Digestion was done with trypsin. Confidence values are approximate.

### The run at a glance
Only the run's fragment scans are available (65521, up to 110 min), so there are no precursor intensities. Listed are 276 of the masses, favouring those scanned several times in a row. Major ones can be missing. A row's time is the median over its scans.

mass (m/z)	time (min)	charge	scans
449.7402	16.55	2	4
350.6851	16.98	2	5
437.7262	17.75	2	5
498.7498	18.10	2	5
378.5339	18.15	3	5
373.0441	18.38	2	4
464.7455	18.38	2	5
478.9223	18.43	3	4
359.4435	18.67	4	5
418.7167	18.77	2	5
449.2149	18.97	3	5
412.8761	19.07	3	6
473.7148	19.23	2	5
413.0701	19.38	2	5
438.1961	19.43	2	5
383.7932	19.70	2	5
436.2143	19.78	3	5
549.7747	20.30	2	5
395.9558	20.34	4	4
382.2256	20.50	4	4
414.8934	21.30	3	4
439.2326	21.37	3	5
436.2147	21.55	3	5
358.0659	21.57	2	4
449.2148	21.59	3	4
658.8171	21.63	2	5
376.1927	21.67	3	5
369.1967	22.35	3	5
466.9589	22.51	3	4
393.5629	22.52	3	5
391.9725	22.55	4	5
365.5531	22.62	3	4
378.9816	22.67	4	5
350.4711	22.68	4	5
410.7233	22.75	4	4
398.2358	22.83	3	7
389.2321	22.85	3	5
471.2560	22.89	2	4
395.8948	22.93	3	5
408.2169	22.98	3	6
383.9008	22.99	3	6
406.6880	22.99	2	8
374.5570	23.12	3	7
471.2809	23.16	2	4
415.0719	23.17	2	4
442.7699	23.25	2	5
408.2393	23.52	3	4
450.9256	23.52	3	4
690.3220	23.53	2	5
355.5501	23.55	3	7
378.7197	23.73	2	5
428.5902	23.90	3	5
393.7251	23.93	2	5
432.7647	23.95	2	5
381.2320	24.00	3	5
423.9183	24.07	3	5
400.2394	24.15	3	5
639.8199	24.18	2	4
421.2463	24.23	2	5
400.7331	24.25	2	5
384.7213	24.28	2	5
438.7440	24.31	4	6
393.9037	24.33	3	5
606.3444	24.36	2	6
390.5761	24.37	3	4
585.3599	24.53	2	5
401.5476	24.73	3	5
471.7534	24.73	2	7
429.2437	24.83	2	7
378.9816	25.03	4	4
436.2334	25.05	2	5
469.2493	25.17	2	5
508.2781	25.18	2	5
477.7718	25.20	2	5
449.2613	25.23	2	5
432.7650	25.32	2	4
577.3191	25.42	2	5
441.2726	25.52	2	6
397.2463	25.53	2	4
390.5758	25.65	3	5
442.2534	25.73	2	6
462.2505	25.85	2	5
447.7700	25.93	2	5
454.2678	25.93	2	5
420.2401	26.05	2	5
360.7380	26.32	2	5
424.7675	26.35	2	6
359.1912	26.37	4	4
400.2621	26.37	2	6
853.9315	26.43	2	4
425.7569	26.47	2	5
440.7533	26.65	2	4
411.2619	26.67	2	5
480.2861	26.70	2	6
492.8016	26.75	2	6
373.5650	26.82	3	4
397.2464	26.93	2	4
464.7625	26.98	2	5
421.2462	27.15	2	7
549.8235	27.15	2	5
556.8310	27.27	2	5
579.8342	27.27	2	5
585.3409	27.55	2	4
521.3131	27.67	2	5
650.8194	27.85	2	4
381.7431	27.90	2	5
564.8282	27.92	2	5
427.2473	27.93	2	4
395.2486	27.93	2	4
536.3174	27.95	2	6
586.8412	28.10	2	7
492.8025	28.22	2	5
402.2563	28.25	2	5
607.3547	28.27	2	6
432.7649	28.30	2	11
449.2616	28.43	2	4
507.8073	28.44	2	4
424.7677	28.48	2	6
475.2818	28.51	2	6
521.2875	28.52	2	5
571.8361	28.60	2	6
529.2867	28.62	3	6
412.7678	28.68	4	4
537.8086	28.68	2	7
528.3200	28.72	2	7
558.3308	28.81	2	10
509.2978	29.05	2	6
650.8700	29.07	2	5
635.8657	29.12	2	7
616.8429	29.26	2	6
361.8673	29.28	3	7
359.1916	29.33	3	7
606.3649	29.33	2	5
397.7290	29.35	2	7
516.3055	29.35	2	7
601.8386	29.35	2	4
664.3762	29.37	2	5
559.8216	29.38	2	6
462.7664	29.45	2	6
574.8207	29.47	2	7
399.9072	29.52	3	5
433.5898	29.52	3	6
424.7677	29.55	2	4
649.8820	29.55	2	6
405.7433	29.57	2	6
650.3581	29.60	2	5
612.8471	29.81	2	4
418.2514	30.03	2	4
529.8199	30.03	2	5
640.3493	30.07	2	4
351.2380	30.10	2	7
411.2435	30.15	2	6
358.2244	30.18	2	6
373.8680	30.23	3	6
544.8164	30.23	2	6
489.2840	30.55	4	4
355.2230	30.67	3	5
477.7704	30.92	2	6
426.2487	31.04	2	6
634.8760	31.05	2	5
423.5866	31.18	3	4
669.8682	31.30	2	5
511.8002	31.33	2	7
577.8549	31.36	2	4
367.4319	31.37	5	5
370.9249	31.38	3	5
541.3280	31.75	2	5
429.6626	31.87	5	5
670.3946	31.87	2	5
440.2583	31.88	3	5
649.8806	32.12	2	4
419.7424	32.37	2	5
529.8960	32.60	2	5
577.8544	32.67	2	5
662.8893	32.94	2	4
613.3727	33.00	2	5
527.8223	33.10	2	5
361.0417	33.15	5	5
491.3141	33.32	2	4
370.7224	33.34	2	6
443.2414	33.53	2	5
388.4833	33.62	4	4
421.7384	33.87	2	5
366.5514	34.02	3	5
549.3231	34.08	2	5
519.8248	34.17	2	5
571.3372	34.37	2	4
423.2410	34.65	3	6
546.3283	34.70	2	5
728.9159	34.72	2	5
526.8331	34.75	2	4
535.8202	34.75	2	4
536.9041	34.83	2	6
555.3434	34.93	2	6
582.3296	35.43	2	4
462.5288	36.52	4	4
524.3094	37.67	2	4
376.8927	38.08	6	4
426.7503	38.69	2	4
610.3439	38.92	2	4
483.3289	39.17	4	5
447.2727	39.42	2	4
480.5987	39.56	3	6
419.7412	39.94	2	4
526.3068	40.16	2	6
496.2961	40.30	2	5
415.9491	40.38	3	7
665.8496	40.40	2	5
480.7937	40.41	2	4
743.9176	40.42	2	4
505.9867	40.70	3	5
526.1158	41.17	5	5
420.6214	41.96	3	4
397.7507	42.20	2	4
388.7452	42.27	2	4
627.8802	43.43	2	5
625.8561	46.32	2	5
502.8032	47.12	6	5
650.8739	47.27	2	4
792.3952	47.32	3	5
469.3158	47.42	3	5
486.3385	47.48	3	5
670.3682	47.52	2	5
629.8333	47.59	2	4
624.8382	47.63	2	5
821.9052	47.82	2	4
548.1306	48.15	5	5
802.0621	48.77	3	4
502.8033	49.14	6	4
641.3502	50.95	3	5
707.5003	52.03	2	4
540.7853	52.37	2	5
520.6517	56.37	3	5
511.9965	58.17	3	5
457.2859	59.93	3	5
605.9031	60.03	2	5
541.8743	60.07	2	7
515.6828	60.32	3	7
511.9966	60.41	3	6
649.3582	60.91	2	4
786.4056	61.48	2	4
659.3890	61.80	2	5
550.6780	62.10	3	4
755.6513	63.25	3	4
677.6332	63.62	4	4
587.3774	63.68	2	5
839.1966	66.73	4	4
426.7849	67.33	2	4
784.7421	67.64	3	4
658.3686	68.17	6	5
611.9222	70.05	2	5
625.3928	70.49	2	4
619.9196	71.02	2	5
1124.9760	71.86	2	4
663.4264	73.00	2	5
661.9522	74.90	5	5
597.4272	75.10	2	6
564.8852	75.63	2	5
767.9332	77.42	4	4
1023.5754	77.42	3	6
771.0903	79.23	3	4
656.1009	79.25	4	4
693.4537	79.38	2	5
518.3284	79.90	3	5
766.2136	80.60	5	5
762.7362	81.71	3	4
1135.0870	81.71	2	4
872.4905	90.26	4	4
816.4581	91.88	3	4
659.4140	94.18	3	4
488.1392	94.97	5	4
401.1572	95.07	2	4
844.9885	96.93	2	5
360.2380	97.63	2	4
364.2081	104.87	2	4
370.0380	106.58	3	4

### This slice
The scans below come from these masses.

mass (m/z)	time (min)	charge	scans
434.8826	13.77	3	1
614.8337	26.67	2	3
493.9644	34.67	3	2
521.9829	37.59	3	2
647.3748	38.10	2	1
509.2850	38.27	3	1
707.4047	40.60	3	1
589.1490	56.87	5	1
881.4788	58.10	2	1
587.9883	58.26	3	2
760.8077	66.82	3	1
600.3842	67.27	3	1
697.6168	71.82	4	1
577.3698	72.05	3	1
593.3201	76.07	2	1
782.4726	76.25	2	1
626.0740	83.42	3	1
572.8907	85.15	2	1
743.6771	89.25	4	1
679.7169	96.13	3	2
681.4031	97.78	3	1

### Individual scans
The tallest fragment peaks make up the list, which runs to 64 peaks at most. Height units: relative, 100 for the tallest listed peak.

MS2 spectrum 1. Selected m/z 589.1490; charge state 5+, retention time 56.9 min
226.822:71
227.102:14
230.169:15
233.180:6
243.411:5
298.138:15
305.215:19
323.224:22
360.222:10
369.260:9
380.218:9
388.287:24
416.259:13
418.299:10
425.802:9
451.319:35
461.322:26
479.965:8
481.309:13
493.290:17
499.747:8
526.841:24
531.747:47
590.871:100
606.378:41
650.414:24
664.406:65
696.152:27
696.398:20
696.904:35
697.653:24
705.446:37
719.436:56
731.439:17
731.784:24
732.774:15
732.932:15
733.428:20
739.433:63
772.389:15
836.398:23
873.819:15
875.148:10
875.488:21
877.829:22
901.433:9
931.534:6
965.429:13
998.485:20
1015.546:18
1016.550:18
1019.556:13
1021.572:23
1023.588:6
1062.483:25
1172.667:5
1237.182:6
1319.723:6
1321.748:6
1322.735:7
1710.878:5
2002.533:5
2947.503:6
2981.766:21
Peaks accounted for:
* 590.871 = b5²⁺
* 664.406 = b6²⁺
* 739.433 = y8²⁺
* 719.436 = y4
* 451.319 = y1
* 461.322 = b3²⁺
* 526.841 = b4²⁺
* 733.428 = b7²⁺ iso1
* 305.215 = cleaved tag
* 493.290 = y8³⁺
* 732.932 = b7²⁺
* 360.222 = y4²⁺
* 369.260 = b1²⁺
* 425.802 = b2²⁺
Suggested sequence: [+304.2071]-K[+304.2071]LAMQFHPDK[+304.2071]NPGNK[+304.2071]
Certainty: very strong
Probable co-eluting peptide: [+304.2071]-ISTVPEAVEM[+15.9949]QSR/3 at m/z 589.65, with b3 606.378, b4 705.446, b6 931.534, y8 965.429, y9 1062.483

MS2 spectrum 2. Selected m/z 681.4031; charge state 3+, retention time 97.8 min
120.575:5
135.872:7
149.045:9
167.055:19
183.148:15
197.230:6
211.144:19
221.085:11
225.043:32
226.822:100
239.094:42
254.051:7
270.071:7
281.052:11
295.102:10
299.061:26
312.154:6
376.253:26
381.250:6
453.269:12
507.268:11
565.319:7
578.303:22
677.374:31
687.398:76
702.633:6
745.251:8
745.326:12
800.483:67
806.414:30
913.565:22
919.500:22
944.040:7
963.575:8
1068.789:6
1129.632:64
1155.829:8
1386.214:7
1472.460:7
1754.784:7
Peaks accounted for:
* 687.398 = b4
* 800.483 = b5
* 1129.632 = y11
* 677.374 = y7
* 806.414 = y8
* 376.253 = b1
* 919.500 = y9
* 913.565 = b6
* 578.303 = y6
* 211.144 = internal IP
* 183.148 = internal IP-CO
* 453.269 = internal PLLE
* 507.268 = y5
* 565.319 = y11²⁺
* 312.154 = internal PVD
Suggested sequence: [+304.2071]-APVDLIPLLEVAGGAFR
Certainty: very strong

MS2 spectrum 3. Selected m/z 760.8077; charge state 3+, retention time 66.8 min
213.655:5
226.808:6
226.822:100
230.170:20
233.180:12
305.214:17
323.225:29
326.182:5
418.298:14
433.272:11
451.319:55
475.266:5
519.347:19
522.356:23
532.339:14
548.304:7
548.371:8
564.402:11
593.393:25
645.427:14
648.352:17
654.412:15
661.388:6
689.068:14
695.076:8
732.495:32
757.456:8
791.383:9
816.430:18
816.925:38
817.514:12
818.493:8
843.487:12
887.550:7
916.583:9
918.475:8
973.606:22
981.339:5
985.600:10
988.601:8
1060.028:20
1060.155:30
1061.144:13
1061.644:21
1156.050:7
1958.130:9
Peaks accounted for: none made
Suggested sequence: not identified

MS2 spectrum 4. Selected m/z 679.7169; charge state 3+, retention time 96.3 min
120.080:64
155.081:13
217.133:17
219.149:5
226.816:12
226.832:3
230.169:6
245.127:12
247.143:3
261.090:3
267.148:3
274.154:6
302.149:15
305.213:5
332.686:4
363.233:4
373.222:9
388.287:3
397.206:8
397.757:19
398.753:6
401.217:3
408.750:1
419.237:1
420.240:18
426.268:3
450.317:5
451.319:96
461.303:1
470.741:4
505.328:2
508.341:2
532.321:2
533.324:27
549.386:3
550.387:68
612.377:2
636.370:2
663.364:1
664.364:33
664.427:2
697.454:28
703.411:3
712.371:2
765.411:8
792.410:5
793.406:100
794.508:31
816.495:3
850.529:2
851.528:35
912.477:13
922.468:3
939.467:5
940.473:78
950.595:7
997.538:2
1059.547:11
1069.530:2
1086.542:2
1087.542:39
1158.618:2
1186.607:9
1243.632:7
Peaks accounted for:
* 793.406 = b4
* 451.319 = y1
* 940.473 = b5
* 550.387 = y2
* 120.080 = imm(F)
* 1087.542 = b6
* 851.528 = y5
* 664.364 = b3
* 794.508 = y4
* 697.454 = y3
* 533.324 = b2
* 397.757 = y4²⁺
* 420.240 = b1
* 217.133 = internal PF-CO
* 302.149 = internal GPF
* 912.477 = a5
* 155.081 = internal GP
* 245.127 = internal PF
* 1059.547 = a6
* 1186.607 = b7
* 765.411 = a4
* 1243.632 = b8
* 950.595 = y6
* 305.213 = cleaved tag
* 219.149 = internal FV-CO
* 426.268 = y5²⁺
* 401.217 = internal FVGP
* 261.090 = internal ME
* 247.143 = internal FV
* 922.468 = b5-H2O
* 505.328 = a2
* 636.370 = a3
* 1069.530 = b6-H2O
* 1158.618 = a7
Suggested sequence: [+304.2071]-DIMEFFVGPFVK[+304.2071]
Certainty: very strong

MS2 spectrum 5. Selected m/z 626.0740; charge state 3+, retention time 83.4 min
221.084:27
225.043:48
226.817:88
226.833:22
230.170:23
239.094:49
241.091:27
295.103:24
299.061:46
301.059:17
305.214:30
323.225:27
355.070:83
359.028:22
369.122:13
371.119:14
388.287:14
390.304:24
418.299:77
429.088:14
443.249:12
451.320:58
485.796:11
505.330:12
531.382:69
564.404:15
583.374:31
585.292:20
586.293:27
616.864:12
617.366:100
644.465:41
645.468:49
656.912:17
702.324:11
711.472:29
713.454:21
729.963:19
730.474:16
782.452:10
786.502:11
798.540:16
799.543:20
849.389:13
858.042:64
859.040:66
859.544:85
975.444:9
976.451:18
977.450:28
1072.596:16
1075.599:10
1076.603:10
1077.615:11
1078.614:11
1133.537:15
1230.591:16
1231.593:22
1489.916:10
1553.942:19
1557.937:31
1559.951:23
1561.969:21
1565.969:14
Peaks accounted for:
* 418.299 = b1
* 451.320 = y1
* 583.374 = b5²⁺
* 305.214 = cleaved tag
* 711.472 = y3
* 390.304 = a1
* 713.454 = b7²⁺
* 729.963 = y7²⁺
* 656.912 = b6²⁺
* 564.404 = y2
* 505.330 = b2
Suggested sequence: [+304.2071]-ISLK[+304.2071]DFIK[+304.2071]
Certainty: strong
Probable co-eluting peptide: [+304.2071]-IILPGVGAFDHAMAR/3 at m/z 624.69, with b2 531.382, y5 585.292, b3 644.465, b5 798.540, y9 975.444

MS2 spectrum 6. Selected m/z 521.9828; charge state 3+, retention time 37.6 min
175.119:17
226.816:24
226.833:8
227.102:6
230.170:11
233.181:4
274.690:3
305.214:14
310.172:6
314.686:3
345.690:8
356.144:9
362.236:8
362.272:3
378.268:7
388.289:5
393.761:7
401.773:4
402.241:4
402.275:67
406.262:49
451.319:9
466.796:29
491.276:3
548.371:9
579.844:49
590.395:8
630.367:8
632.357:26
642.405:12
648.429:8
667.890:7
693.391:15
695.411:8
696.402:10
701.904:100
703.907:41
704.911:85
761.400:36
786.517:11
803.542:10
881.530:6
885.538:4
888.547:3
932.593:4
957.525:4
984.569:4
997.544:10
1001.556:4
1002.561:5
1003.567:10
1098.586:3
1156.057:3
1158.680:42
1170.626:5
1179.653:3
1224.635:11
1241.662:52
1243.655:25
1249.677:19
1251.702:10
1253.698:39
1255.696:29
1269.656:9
Peaks accounted for:
* 402.275 = y4²⁺
* 579.844 = y7²⁺
* 406.262 = b1
* 1158.680 = y7
* 761.400 = b4
* 466.796 = y5²⁺
* 632.357 = b3
* 175.119 = y1
* 305.214 = cleaved tag
* 786.517 = y4-NH3
* 803.542 = y4
* 356.144 = internal PEE
* 590.395 = y2-NH3
* 695.411 = b7²⁺
* 393.761 = y4-NH3²⁺
* 378.268 = a1
* 932.593 = y5
* 957.525 = b6
* 984.569 = internal PEEPVK[+304.2071]
Suggested sequence: [+304.2071]-TPEEPVK[+304.2071]R
Certainty: very strong

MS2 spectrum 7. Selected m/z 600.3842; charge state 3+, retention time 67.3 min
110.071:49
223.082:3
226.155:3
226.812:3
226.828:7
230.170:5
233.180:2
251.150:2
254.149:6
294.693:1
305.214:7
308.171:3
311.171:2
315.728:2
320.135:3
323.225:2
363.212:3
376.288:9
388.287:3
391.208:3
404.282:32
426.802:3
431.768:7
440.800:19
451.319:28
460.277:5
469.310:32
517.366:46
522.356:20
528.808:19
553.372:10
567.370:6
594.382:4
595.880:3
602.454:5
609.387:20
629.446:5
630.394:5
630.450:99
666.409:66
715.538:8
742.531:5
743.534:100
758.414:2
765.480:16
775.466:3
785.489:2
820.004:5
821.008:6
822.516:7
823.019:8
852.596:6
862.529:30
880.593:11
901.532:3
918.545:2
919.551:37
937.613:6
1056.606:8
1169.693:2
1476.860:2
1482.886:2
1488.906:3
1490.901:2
Peaks accounted for:
* 743.534 = b4
* 630.450 = b3
* 666.409 = y4
* 110.071 = imm(H)
* 517.366 = b2
* 919.551 = y7
* 404.282 = b1
* 469.310 = b6²⁺
* 862.529 = y6
* 451.319 = y1
* 522.356 = y2
* 609.387 = y3
* 528.808 = y8²⁺
* 440.800 = b5²⁺
* 765.480 = y5
* 880.593 = b5
* 376.288 = a1
* 1056.606 = y8
* 715.538 = a4
* 305.214 = cleaved tag
* 431.768 = y6²⁺
* 852.596 = a5
* 937.613 = b6
* 567.370 = b8²⁺
* 254.149 = internal GPV
* 602.454 = a3
* 630.394 = b10-H2O²⁺
* 460.277 = y7²⁺
* 594.382 = precursor-H2O³⁺
* 595.880 = b9²⁺
* 308.171 = internal LHG
* 391.208 = internal HGPV
* 311.171 = internal GPVG
* 251.150 = internal LH
* 1169.693 = y9
Suggested sequence: [+304.2071]-VILLHGPVGSAK[+304.2071]
Certainty: very strong

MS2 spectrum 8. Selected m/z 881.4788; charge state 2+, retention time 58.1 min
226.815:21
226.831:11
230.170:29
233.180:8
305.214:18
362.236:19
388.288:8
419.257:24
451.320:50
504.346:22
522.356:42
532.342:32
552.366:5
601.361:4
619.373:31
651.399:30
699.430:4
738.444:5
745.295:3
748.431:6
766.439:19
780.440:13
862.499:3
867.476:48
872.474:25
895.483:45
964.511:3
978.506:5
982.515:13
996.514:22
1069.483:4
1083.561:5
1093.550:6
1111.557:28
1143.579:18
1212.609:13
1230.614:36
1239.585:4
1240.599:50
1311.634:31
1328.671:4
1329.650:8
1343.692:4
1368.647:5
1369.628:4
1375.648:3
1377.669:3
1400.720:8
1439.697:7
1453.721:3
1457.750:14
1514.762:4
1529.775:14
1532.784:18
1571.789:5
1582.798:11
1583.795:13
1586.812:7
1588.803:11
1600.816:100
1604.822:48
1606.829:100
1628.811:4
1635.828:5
Peaks accounted for:
* 1240.599 = b9
* 451.320 = y1
* 867.476 = y5
* 895.483 = b6
* 522.356 = y2
* 1230.614 = y8
* 532.342 = b3
* 1311.634 = b10
* 619.373 = b4
* 651.399 = y3
* 1111.557 = b8
* 872.474 = precursor-H2O²⁺
* 419.257 = b2
* 504.346 = a3
* 996.514 = y6
* 766.439 = b5
* 362.236 = b1
* 305.214 = cleaved tag
* 1143.579 = y7
* 780.440 = y4
* 982.515 = b7
* 1212.609 = y8-H2O
* 1400.720 = y10
* 748.431 = b5-H2O
* 1093.550 = b8-H2O
* 738.444 = a5
* 1083.561 = a8
* 978.506 = y6-H2O
* 601.361 = b4-H2O
* 1343.692 = y9
* 964.511 = b7-H2O
Suggested sequence: [+304.2071]-GGISFESEEAK[+304.2071]
Certainty: very strong

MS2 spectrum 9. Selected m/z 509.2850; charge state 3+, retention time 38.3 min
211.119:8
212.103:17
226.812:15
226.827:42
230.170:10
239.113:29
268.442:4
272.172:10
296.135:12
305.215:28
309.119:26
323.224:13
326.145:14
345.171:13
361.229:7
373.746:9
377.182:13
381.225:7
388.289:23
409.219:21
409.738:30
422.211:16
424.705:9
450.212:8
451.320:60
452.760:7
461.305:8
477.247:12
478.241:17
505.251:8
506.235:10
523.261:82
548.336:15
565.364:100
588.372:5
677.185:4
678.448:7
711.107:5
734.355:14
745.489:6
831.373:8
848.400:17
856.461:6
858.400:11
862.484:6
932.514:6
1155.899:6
Peaks accounted for:
* 565.364 = y2
* 523.261 = b5
* 451.320 = y1
* 239.113 = b2
* 305.215 = cleaved tag
* 409.219 = b4
* 848.400 = b8
* 212.103 = internal NP
* 422.211 = internal HGLN
* 548.336 = y2-NH3
* 326.145 = internal NPN
* 734.355 = b7
* 296.135 = b3
* 506.235 = b5-NH3
* 424.705 = b8²⁺
* 505.251 = b5-H2O
* 831.373 = b8-NH3
* 211.119 = a2
* 381.225 = a4
* 678.448 = y3
Suggested sequence: THGLNPNNLNK[+304.2071]
Certainty: very strong

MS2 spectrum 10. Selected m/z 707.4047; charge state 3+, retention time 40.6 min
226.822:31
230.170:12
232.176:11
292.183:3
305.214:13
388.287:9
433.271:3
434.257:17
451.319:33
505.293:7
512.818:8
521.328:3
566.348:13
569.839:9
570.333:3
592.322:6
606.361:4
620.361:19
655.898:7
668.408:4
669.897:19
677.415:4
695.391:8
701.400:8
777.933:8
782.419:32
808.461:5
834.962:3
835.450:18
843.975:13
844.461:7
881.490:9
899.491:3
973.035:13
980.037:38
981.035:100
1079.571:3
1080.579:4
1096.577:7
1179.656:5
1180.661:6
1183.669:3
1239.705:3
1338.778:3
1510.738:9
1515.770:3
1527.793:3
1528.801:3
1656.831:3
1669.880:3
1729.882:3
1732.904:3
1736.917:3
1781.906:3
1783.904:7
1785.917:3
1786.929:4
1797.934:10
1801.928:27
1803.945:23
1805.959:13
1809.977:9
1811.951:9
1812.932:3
Peaks accounted for:
* 451.319 = y1
* 782.419 = y4
* 669.897 = b7²⁺
* 620.361 = b6²⁺
* 835.450 = b10²⁺
* 434.257 = b1
* 843.975 = y10²⁺
* 566.348 = y2
* 305.214 = cleaved tag
* 569.839 = b5²⁺
* 881.490 = y5
* 695.391 = y3
* 701.400 = precursor-H2O³⁺
* 512.818 = b4²⁺
* 777.933 = b9²⁺
* 505.293 = b2
* 1096.577 = y7
* 592.322 = b3
* 808.461 = y9²⁺
* 1338.778 = b7
* 1669.880 = b10
* 834.962 = y10-H2O²⁺
* 1239.705 = b6
Suggested sequence: [+304.2071]-EASK[+304.2071]NTVSEDK[+304.2071]
Certainty: very strong

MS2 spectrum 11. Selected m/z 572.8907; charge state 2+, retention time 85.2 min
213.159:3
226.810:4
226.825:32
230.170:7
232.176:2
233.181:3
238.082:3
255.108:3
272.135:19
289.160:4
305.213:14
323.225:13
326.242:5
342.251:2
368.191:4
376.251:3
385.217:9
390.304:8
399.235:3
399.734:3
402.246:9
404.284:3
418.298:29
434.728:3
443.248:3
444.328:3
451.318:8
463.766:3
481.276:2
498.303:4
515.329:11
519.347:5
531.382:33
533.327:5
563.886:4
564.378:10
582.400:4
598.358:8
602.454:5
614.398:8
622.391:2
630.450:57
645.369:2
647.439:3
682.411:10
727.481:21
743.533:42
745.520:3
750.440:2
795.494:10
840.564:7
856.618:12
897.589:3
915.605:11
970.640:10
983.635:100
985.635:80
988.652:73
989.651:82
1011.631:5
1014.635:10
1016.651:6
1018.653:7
Peaks accounted for:
* 630.450 = b3
* 743.533 = b4
* 531.382 = b2
* 418.298 = b1
* 727.481 = y6
* 272.135 = y2-NH3
* 305.213 = cleaved tag
* 856.618 = b5
* 515.329 = y4
* 564.378 = precursor-NH3²⁺
* 385.217 = y3-NH3
* 402.246 = y3
* 390.304 = a1
* 614.398 = y5
* 326.242 = internal LVL
* 602.454 = a3
* 498.303 = y4-NH3
* 563.886 = precursor-H2O²⁺
* 289.160 = y2
Suggested sequence: [+304.2071]-LLVLLNR
Certainty: weak
Runners-up: [+304.2071]-LLVILNR (very weak)
Leucine and isoleucine cannot be told apart here.

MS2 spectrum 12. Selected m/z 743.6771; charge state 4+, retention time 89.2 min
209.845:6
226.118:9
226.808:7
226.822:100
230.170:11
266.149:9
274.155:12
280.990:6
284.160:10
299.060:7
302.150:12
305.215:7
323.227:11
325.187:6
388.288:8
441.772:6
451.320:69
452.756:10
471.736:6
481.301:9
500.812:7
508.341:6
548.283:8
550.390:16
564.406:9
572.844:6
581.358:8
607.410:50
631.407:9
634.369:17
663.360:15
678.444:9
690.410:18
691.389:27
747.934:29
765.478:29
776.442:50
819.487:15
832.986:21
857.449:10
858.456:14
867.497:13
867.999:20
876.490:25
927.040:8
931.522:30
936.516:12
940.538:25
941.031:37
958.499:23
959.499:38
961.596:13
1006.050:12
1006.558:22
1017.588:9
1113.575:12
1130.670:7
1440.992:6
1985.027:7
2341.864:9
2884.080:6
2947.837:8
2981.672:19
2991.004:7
Peaks accounted for:
* 451.320 = y1
* 607.410 = y3
* 776.442 = b5
* 941.031 = b16²⁺ iso1
* 931.522 = b16-H2O²⁺
* 765.478 = y5
* 747.934 = b12²⁺
* 691.389 = b11²⁺
* 876.490 = b15²⁺
* 940.538 = b16²⁺
* 1006.558 = b17²⁺ iso1
* 832.986 = b14²⁺
* 867.999 = b15-NH3²⁺
* 634.369 = b10²⁺
* 550.390 = y2
* 663.360 = b4
* 867.497 = b15-H2O²⁺
* 961.596 = y7
* 1006.050 = b17²⁺
* 284.160 = internal PVS
* 481.301 = y7²⁺
* 1017.588 = b8
* 678.444 = y4
* 266.149 = internal PVS-H2O
* 305.215 = cleaved tag
* 1130.670 = b9
Suggested sequence: [+304.2071]-ESAAIAGLLHNIGLSQMPVSAGVK[+304.2071]
Certainty: very strong

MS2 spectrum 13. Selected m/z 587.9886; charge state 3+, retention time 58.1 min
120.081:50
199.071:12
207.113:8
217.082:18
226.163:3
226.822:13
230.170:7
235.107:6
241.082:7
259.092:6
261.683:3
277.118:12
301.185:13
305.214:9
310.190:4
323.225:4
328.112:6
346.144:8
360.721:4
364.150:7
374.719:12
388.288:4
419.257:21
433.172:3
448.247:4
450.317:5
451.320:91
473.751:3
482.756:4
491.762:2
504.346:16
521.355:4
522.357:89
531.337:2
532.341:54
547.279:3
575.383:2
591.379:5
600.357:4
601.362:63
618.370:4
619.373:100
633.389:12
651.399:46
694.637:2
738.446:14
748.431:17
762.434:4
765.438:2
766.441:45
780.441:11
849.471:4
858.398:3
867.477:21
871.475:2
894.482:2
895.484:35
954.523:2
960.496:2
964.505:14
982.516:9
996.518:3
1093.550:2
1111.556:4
Same neutral mass as scan 8, at another charge and at about the same time. Recurring here: scan 8's b7, b8, y1, y2, y3, y4, y5 and y6.
Peaks accounted for:
* 619.373 = b4
* 451.320 = y1
* 522.357 = y2
* 601.362 = b4-H2O
* 532.341 = b3
* 120.081 = imm(F)
* 651.399 = y3
* 766.441 = b5
* 895.484 = b6
* 419.257 = b2
* 867.477 = y5
* 217.082 = internal ES
* 748.431 = b5-H2O
* 504.346 = a3
* 738.446 = a5
* 964.505 = b7-H2O
* 633.389 = y3-H2O
* 199.071 = internal ES-H2O
* 277.118 = internal FE
* 780.441 = y4
* 305.214 = cleaved tag
* 982.516 = b7
* 207.113 = internal SF-CO
* 241.082 = internal EE-H2O
* 364.150 = internal SFE
* 235.107 = internal SF
* 259.092 = internal EE
* 591.379 = a4
* 762.434 = y4-H2O
* 849.471 = y5-H2O
* 1111.556 = b8
* 226.163 = y1²⁺
* 261.683 = y2²⁺
* 996.518 = y6
* 1093.550 = b8-H2O
* 954.523 = a7
Suggested sequence: [+304.2071]-GGISFESEEAK[+304.2071]
Certainty: very strong

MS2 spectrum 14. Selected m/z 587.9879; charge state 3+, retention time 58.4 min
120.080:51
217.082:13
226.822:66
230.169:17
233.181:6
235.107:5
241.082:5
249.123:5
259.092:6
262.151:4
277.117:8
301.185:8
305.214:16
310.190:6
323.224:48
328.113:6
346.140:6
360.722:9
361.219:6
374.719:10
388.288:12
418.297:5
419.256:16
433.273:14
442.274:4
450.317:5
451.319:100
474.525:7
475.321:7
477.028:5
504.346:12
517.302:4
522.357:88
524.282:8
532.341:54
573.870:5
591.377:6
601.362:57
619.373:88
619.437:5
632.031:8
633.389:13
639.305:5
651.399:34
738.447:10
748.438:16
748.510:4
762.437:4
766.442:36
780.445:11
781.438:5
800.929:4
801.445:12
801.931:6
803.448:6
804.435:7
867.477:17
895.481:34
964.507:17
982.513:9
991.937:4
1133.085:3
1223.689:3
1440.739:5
The same neutral mass as scan 8, at another charge and at about the same time. The peaks in common include scan 8's b5, b6, b7, y1, y2, y3, y4 and y5.
Peaks accounted for:
* 451.319 = y1
* 619.373 = b4
* 522.357 = y2
* 601.362 = b4-H2O
* 532.341 = b3
* 120.080 = imm(F)
* 766.442 = b5
* 651.399 = y3
* 895.481 = b6
* 867.477 = y5
* 964.507 = b7-H2O
* 305.214 = cleaved tag
* 748.438 = b5-H2O
* 419.256 = b2
* 217.082 = internal ES
* 633.389 = y3-H2O
* 504.346 = a3
* 780.445 = y4
* 738.447 = a5
* 982.513 = b7
* 277.117 = internal FE
* 259.092 = internal EE
* 591.377 = a4
* 241.082 = internal EE-H2O
* 249.123 = internal FE-CO
* 235.107 = internal SF
* 762.437 = y4-H2O
Suggested sequence: [+304.2071]-GGISFESEEAK[+304.2071]
Certainty: very strong

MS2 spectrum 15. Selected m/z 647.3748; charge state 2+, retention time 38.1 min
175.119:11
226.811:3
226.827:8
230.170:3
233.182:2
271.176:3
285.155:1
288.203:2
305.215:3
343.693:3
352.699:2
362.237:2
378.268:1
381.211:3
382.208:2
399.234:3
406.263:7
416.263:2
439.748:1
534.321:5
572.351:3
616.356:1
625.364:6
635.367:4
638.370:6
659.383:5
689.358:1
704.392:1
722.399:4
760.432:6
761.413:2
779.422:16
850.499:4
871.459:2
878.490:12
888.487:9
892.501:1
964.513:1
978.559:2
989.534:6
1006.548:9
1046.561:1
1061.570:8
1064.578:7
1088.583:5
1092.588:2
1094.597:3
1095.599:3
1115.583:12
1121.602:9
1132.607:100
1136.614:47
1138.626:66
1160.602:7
Peaks accounted for:
* 779.422 = b5
* 878.490 = b6
* 175.119 = y1
* 888.487 = y8
* 1006.548 = b7
* 406.263 = b1
* 638.370 = precursor-H2O²⁺
* 760.432 = y7
* 534.321 = b2
* 659.383 = y6
* 635.367 = b3
* 722.399 = b4
* 850.499 = a6
* 271.176 = y2-NH3
* 572.351 = y5
* 305.215 = cleaved tag
* 399.234 = y3-NH3
* 761.413 = b5-H2O
* 288.203 = y2
* 416.263 = y3
* 978.559 = a7
* 871.459 = y8-NH3
* 285.155 = internal GVQ
* 704.392 = b4-H2O
* 378.268 = a1
Suggested sequence: [+304.2071]-TQTSGVQIR
Certainty: very strong

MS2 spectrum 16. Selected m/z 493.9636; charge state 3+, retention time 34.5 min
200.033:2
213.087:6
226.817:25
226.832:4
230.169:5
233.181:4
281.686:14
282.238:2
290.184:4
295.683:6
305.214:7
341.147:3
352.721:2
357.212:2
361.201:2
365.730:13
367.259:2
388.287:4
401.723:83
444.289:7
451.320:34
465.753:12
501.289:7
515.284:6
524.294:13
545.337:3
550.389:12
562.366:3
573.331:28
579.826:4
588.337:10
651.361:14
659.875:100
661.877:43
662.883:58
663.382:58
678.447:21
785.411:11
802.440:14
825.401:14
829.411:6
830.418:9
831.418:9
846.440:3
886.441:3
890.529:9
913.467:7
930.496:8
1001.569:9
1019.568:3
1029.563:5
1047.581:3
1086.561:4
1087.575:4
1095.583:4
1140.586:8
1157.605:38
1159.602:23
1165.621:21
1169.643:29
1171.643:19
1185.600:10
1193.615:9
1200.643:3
Peaks accounted for:
* 401.723 = b4²⁺
* 451.320 = y1
* 573.331 = b2-NH3
* 678.447 = y3
* 802.440 = b4
* 550.389 = y2
* 465.753 = b5²⁺
* 785.411 = b4-NH3
* 890.529 = y5
* 1001.569 = a6
* 930.496 = b5
* 305.214 = cleaved tag
* 913.467 = b5-NH3
* 515.284 = b6²⁺
* 295.683 = b2²⁺
* 1029.563 = b6
* 562.366 = a2
* 341.147 = internal PDQ
* 1019.568 = y6
Suggested sequence: [+304.2071]-REPDQVK[+304.2071]
Certainty: very strong

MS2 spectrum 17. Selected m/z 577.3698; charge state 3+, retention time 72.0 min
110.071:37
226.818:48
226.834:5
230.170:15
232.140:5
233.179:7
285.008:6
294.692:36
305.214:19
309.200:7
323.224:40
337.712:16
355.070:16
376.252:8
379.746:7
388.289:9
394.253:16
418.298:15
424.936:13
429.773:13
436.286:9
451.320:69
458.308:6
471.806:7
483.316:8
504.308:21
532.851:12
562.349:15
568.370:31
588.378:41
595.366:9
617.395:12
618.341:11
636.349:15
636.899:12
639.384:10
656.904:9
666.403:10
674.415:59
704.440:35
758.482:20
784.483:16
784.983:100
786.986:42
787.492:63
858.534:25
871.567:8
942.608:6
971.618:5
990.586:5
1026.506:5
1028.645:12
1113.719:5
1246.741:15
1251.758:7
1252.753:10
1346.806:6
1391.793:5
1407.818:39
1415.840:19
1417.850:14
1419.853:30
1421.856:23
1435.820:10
Peaks accounted for:
* 451.320 = y1
* 787.492 = b5
* 674.415 = b4
* 588.378 = y2
* 110.071 = imm(H)
* 294.692 = y2²⁺
* 858.534 = b6
* 504.308 = b2
* 758.482 = y4
* 305.214 = cleaved tag
* 617.395 = b3
* 1028.645 = b8
* 436.286 = y5²⁺
* 871.567 = y5
* 376.252 = b1
* 379.746 = y4²⁺
* 471.806 = y6²⁺
* 942.608 = y6
* 971.618 = b7
Suggested sequence: [+304.2071]-AQLGIALGLHK[+304.2071] selected as M+1
Certainty: very strong

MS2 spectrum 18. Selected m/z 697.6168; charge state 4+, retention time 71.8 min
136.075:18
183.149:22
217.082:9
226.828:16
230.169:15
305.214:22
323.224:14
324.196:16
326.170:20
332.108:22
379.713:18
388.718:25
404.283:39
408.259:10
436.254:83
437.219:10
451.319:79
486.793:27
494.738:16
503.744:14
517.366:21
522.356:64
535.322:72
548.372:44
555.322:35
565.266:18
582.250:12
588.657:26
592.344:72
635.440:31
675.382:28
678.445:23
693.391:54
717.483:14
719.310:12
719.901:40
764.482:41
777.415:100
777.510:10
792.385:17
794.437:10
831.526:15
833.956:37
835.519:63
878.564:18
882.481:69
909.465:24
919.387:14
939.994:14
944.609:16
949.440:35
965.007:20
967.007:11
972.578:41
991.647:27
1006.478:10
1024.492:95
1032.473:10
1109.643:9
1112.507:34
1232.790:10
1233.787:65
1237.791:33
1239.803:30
Peaks accounted for:
* 777.415 = y11²⁺
* 1024.492 = b7
* 436.254 = b1
* 451.319 = y1
* 592.344 = b3
* 535.322 = b2
* 882.481 = y13²⁺
* 522.356 = y2
* 835.519 = y5
* 693.391 = b4
* 972.578 = y6
* 764.482 = y4
* 719.901 = y10²⁺
* 833.956 = y12²⁺
* 555.322 = y7²⁺
* 635.440 = y3
* 675.382 = b4-H2O
* 486.793 = y6²⁺
* 588.657 = y13³⁺
* 909.465 = b6
* 305.214 = cleaved tag
* 332.108 = internal TDD
* 326.170 = internal DPI
* 939.994 = y14²⁺
* 1006.478 = b7-H2O
* 408.259 = a1
* 794.437 = b5
* 1109.643 = y7
* 217.082 = internal TD
Suggested sequence: [+304.2071]-MVGTTDDPIDSLEHHAEIAK[+304.2071]
Certainty: very strong
Probable co-eluting peptide: [+304.2071]-VLTVNIK[+304.2071]/2 at m/z 697.96, with b2 517.366, y3 678.445, b4 717.483, y4 777.510, b5 831.526, y5 878.564, b6 944.609, y6 991.647

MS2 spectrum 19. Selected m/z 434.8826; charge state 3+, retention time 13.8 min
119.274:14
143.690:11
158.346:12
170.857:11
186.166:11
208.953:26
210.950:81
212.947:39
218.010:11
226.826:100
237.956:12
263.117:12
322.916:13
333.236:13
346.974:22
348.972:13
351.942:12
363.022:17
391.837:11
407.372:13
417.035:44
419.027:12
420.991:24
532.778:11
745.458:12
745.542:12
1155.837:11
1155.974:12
Peaks accounted for: none made
Suggested sequence: no peptide assigned

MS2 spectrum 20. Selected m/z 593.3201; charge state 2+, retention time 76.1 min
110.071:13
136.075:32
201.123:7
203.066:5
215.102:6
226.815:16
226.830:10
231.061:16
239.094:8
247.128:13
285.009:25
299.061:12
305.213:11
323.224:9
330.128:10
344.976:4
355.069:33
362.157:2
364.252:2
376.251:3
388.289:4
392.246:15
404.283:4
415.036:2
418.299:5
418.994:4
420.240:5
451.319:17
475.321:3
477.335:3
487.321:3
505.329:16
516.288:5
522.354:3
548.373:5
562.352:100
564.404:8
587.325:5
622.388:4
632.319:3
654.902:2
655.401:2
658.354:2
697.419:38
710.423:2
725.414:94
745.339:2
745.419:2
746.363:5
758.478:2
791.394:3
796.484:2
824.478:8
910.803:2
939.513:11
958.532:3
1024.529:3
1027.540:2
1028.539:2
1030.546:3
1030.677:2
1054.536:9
Peaks accounted for:
* 562.352 = b3
* 725.414 = b4
* 697.419 = a4
* 136.075 = imm(Y)
* 231.061 = internal DD
* 505.329 = b2
* 392.246 = b1
* 247.128 = y2
* 305.213 = cleaved tag
* 939.513 = b6
* 330.128 = internal VDD
* 1054.536 = b7
* 824.478 = b5
* 215.102 = internal VD
* 203.066 = internal DD-CO
* 477.335 = a2
* 487.321 = b2-H2O
* 364.252 = a1
* 362.157 = y3
* 796.484 = a5
Suggested sequence: [+304.2071]-SLGYVDDL
Certainty: very strong

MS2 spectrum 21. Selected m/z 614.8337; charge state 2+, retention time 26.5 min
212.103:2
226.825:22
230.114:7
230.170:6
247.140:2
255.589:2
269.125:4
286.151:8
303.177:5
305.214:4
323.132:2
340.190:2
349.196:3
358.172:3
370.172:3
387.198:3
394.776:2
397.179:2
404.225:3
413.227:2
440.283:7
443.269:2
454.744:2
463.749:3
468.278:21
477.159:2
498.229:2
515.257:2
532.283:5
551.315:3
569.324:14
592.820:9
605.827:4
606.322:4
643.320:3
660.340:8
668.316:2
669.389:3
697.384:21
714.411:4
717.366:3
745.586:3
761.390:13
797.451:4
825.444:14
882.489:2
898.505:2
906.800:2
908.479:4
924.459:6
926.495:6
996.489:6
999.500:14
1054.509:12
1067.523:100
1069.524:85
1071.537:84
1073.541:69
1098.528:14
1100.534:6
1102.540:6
Peaks accounted for:
* 697.384 = b3
* 468.278 = b1
* 825.444 = b4
* 569.324 = b2
* 761.390 = y6
* 660.340 = y5
* 286.151 = y2-NH3
* 440.283 = a1
* 926.495 = b5
* 532.283 = y4
* 303.177 = y2
* 305.214 = cleaved tag
* 606.322 = precursor-NH3²⁺
* 605.827 = precursor-H2O²⁺
* 908.479 = b5-H2O
* 797.451 = a4
* 551.315 = b2-H2O
* 404.225 = y3
* 669.389 = a3
* 358.172 = internal TQQ
* 387.198 = y3-NH3
* 643.320 = y5-NH3
* 515.257 = y4-NH3
Suggested sequence: [+304.2071]-YTQQTQR
Certainty: very strong

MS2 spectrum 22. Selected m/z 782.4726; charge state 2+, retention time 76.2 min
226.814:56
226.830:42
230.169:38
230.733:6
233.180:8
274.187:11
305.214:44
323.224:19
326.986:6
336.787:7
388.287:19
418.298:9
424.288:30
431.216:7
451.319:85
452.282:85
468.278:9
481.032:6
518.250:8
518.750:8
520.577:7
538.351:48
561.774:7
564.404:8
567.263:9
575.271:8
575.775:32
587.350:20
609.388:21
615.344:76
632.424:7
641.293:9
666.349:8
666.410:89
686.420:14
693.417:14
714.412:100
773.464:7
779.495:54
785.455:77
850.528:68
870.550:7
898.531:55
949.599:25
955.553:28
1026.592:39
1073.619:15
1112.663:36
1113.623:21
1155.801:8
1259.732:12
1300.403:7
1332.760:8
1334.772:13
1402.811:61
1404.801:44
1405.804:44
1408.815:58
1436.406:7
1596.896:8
Peaks accounted for:
* 714.412 = b3
* 666.410 = y4
* 452.282 = b1
* 451.319 = y1
* 785.455 = b4
* 615.344 = b2
* 850.528 = y6
* 898.531 = b5
* 779.495 = y5
* 538.351 = y2
* 305.214 = cleaved tag
* 1026.592 = b7
* 1112.663 = y8
* 424.288 = a1
* 955.553 = b6
* 949.599 = y7
* 609.388 = y3
* 1113.623 = b8
* 587.350 = a2
* 686.420 = a3
* 773.464 = precursor-H2O²⁺
Suggested sequence: [+304.2071]-FYVALGASK[+304.2071]
Certainty: very strong

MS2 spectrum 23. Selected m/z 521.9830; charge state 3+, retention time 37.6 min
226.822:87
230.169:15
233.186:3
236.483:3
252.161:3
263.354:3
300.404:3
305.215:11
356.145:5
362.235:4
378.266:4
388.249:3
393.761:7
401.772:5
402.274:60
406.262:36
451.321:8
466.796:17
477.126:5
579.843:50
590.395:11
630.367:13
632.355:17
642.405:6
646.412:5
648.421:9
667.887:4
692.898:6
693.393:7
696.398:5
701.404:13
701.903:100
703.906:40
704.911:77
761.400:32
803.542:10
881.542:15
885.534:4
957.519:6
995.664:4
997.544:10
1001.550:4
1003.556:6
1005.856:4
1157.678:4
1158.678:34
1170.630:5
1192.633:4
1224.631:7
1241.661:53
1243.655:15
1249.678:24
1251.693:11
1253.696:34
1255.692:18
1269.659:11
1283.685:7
The same precursor as scan 6 and at about the same time. Recurring here: scan 6's b3, b4, b6, y4, y4²⁺, y5²⁺, y7 and y7²⁺.
Peaks accounted for:
* 402.274 = y4²⁺
* 579.843 = y7²⁺
* 406.262 = b1
* 1158.678 = y7
* 761.400 = b4
* 466.796 = y5²⁺
* 632.355 = b3
* 305.215 = cleaved tag
* 590.395 = y2-NH3
* 803.542 = y4
* 393.761 = y4-NH3²⁺
* 957.519 = b6
* 356.145 = internal PEE
* 378.266 = a1
Suggested sequence: [+304.2071]-TPEEPVK[+304.2071]R
Certainty: strong

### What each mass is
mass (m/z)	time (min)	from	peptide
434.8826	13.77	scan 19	unlabelled
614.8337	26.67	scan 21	[+304.2071]-YTQQTQR
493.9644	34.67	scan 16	[+304.2071]-REPDQVK[+304.2071]
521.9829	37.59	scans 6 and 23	[+304.2071]-TPEEPVK[+304.2071]R
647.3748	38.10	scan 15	[+304.2071]-TQTSGVQIR
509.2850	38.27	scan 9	THGLNPNNLNK[+304.2071]
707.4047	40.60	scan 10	[+304.2071]-EASK[+304.2071]NTVSEDK[+304.2071]
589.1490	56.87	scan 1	[+304.2071]-K[+304.2071]LAMQFHPDK[+304.2071]NPGNK[+304.2071]
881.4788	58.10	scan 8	[+304.2071]-GGISFESEEAK[+304.2071]
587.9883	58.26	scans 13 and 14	[+304.2071]-GGISFESEEAK[+304.2071]
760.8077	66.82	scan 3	unlabelled
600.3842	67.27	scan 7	[+304.2071]-VILLHGPVGSAK[+304.2071]
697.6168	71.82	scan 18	[+304.2071]-MVGTTDDPIDSLEHHAEIAK[+304.2071]
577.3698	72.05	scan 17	[+304.2071]-AQLGIALGLHK[+304.2071] selected as M+1
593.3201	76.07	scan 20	[+304.2071]-SLGYVDDL
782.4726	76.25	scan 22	[+304.2071]-FYVALGASK[+304.2071]
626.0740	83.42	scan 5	[+304.2071]-ISLK[+304.2071]DFIK[+304.2071]
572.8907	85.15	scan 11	[+304.2071]-LLVLLNR (I or L uncertain)
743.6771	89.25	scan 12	[+304.2071]-ESAAIAGLLHNIGLSQMPVSAGVK[+304.2071]
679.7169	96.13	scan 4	[+304.2071]-DIMEFFVGPFVK[+304.2071]
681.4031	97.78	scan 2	[+304.2071]-APVDLIPLLEVAGGAFR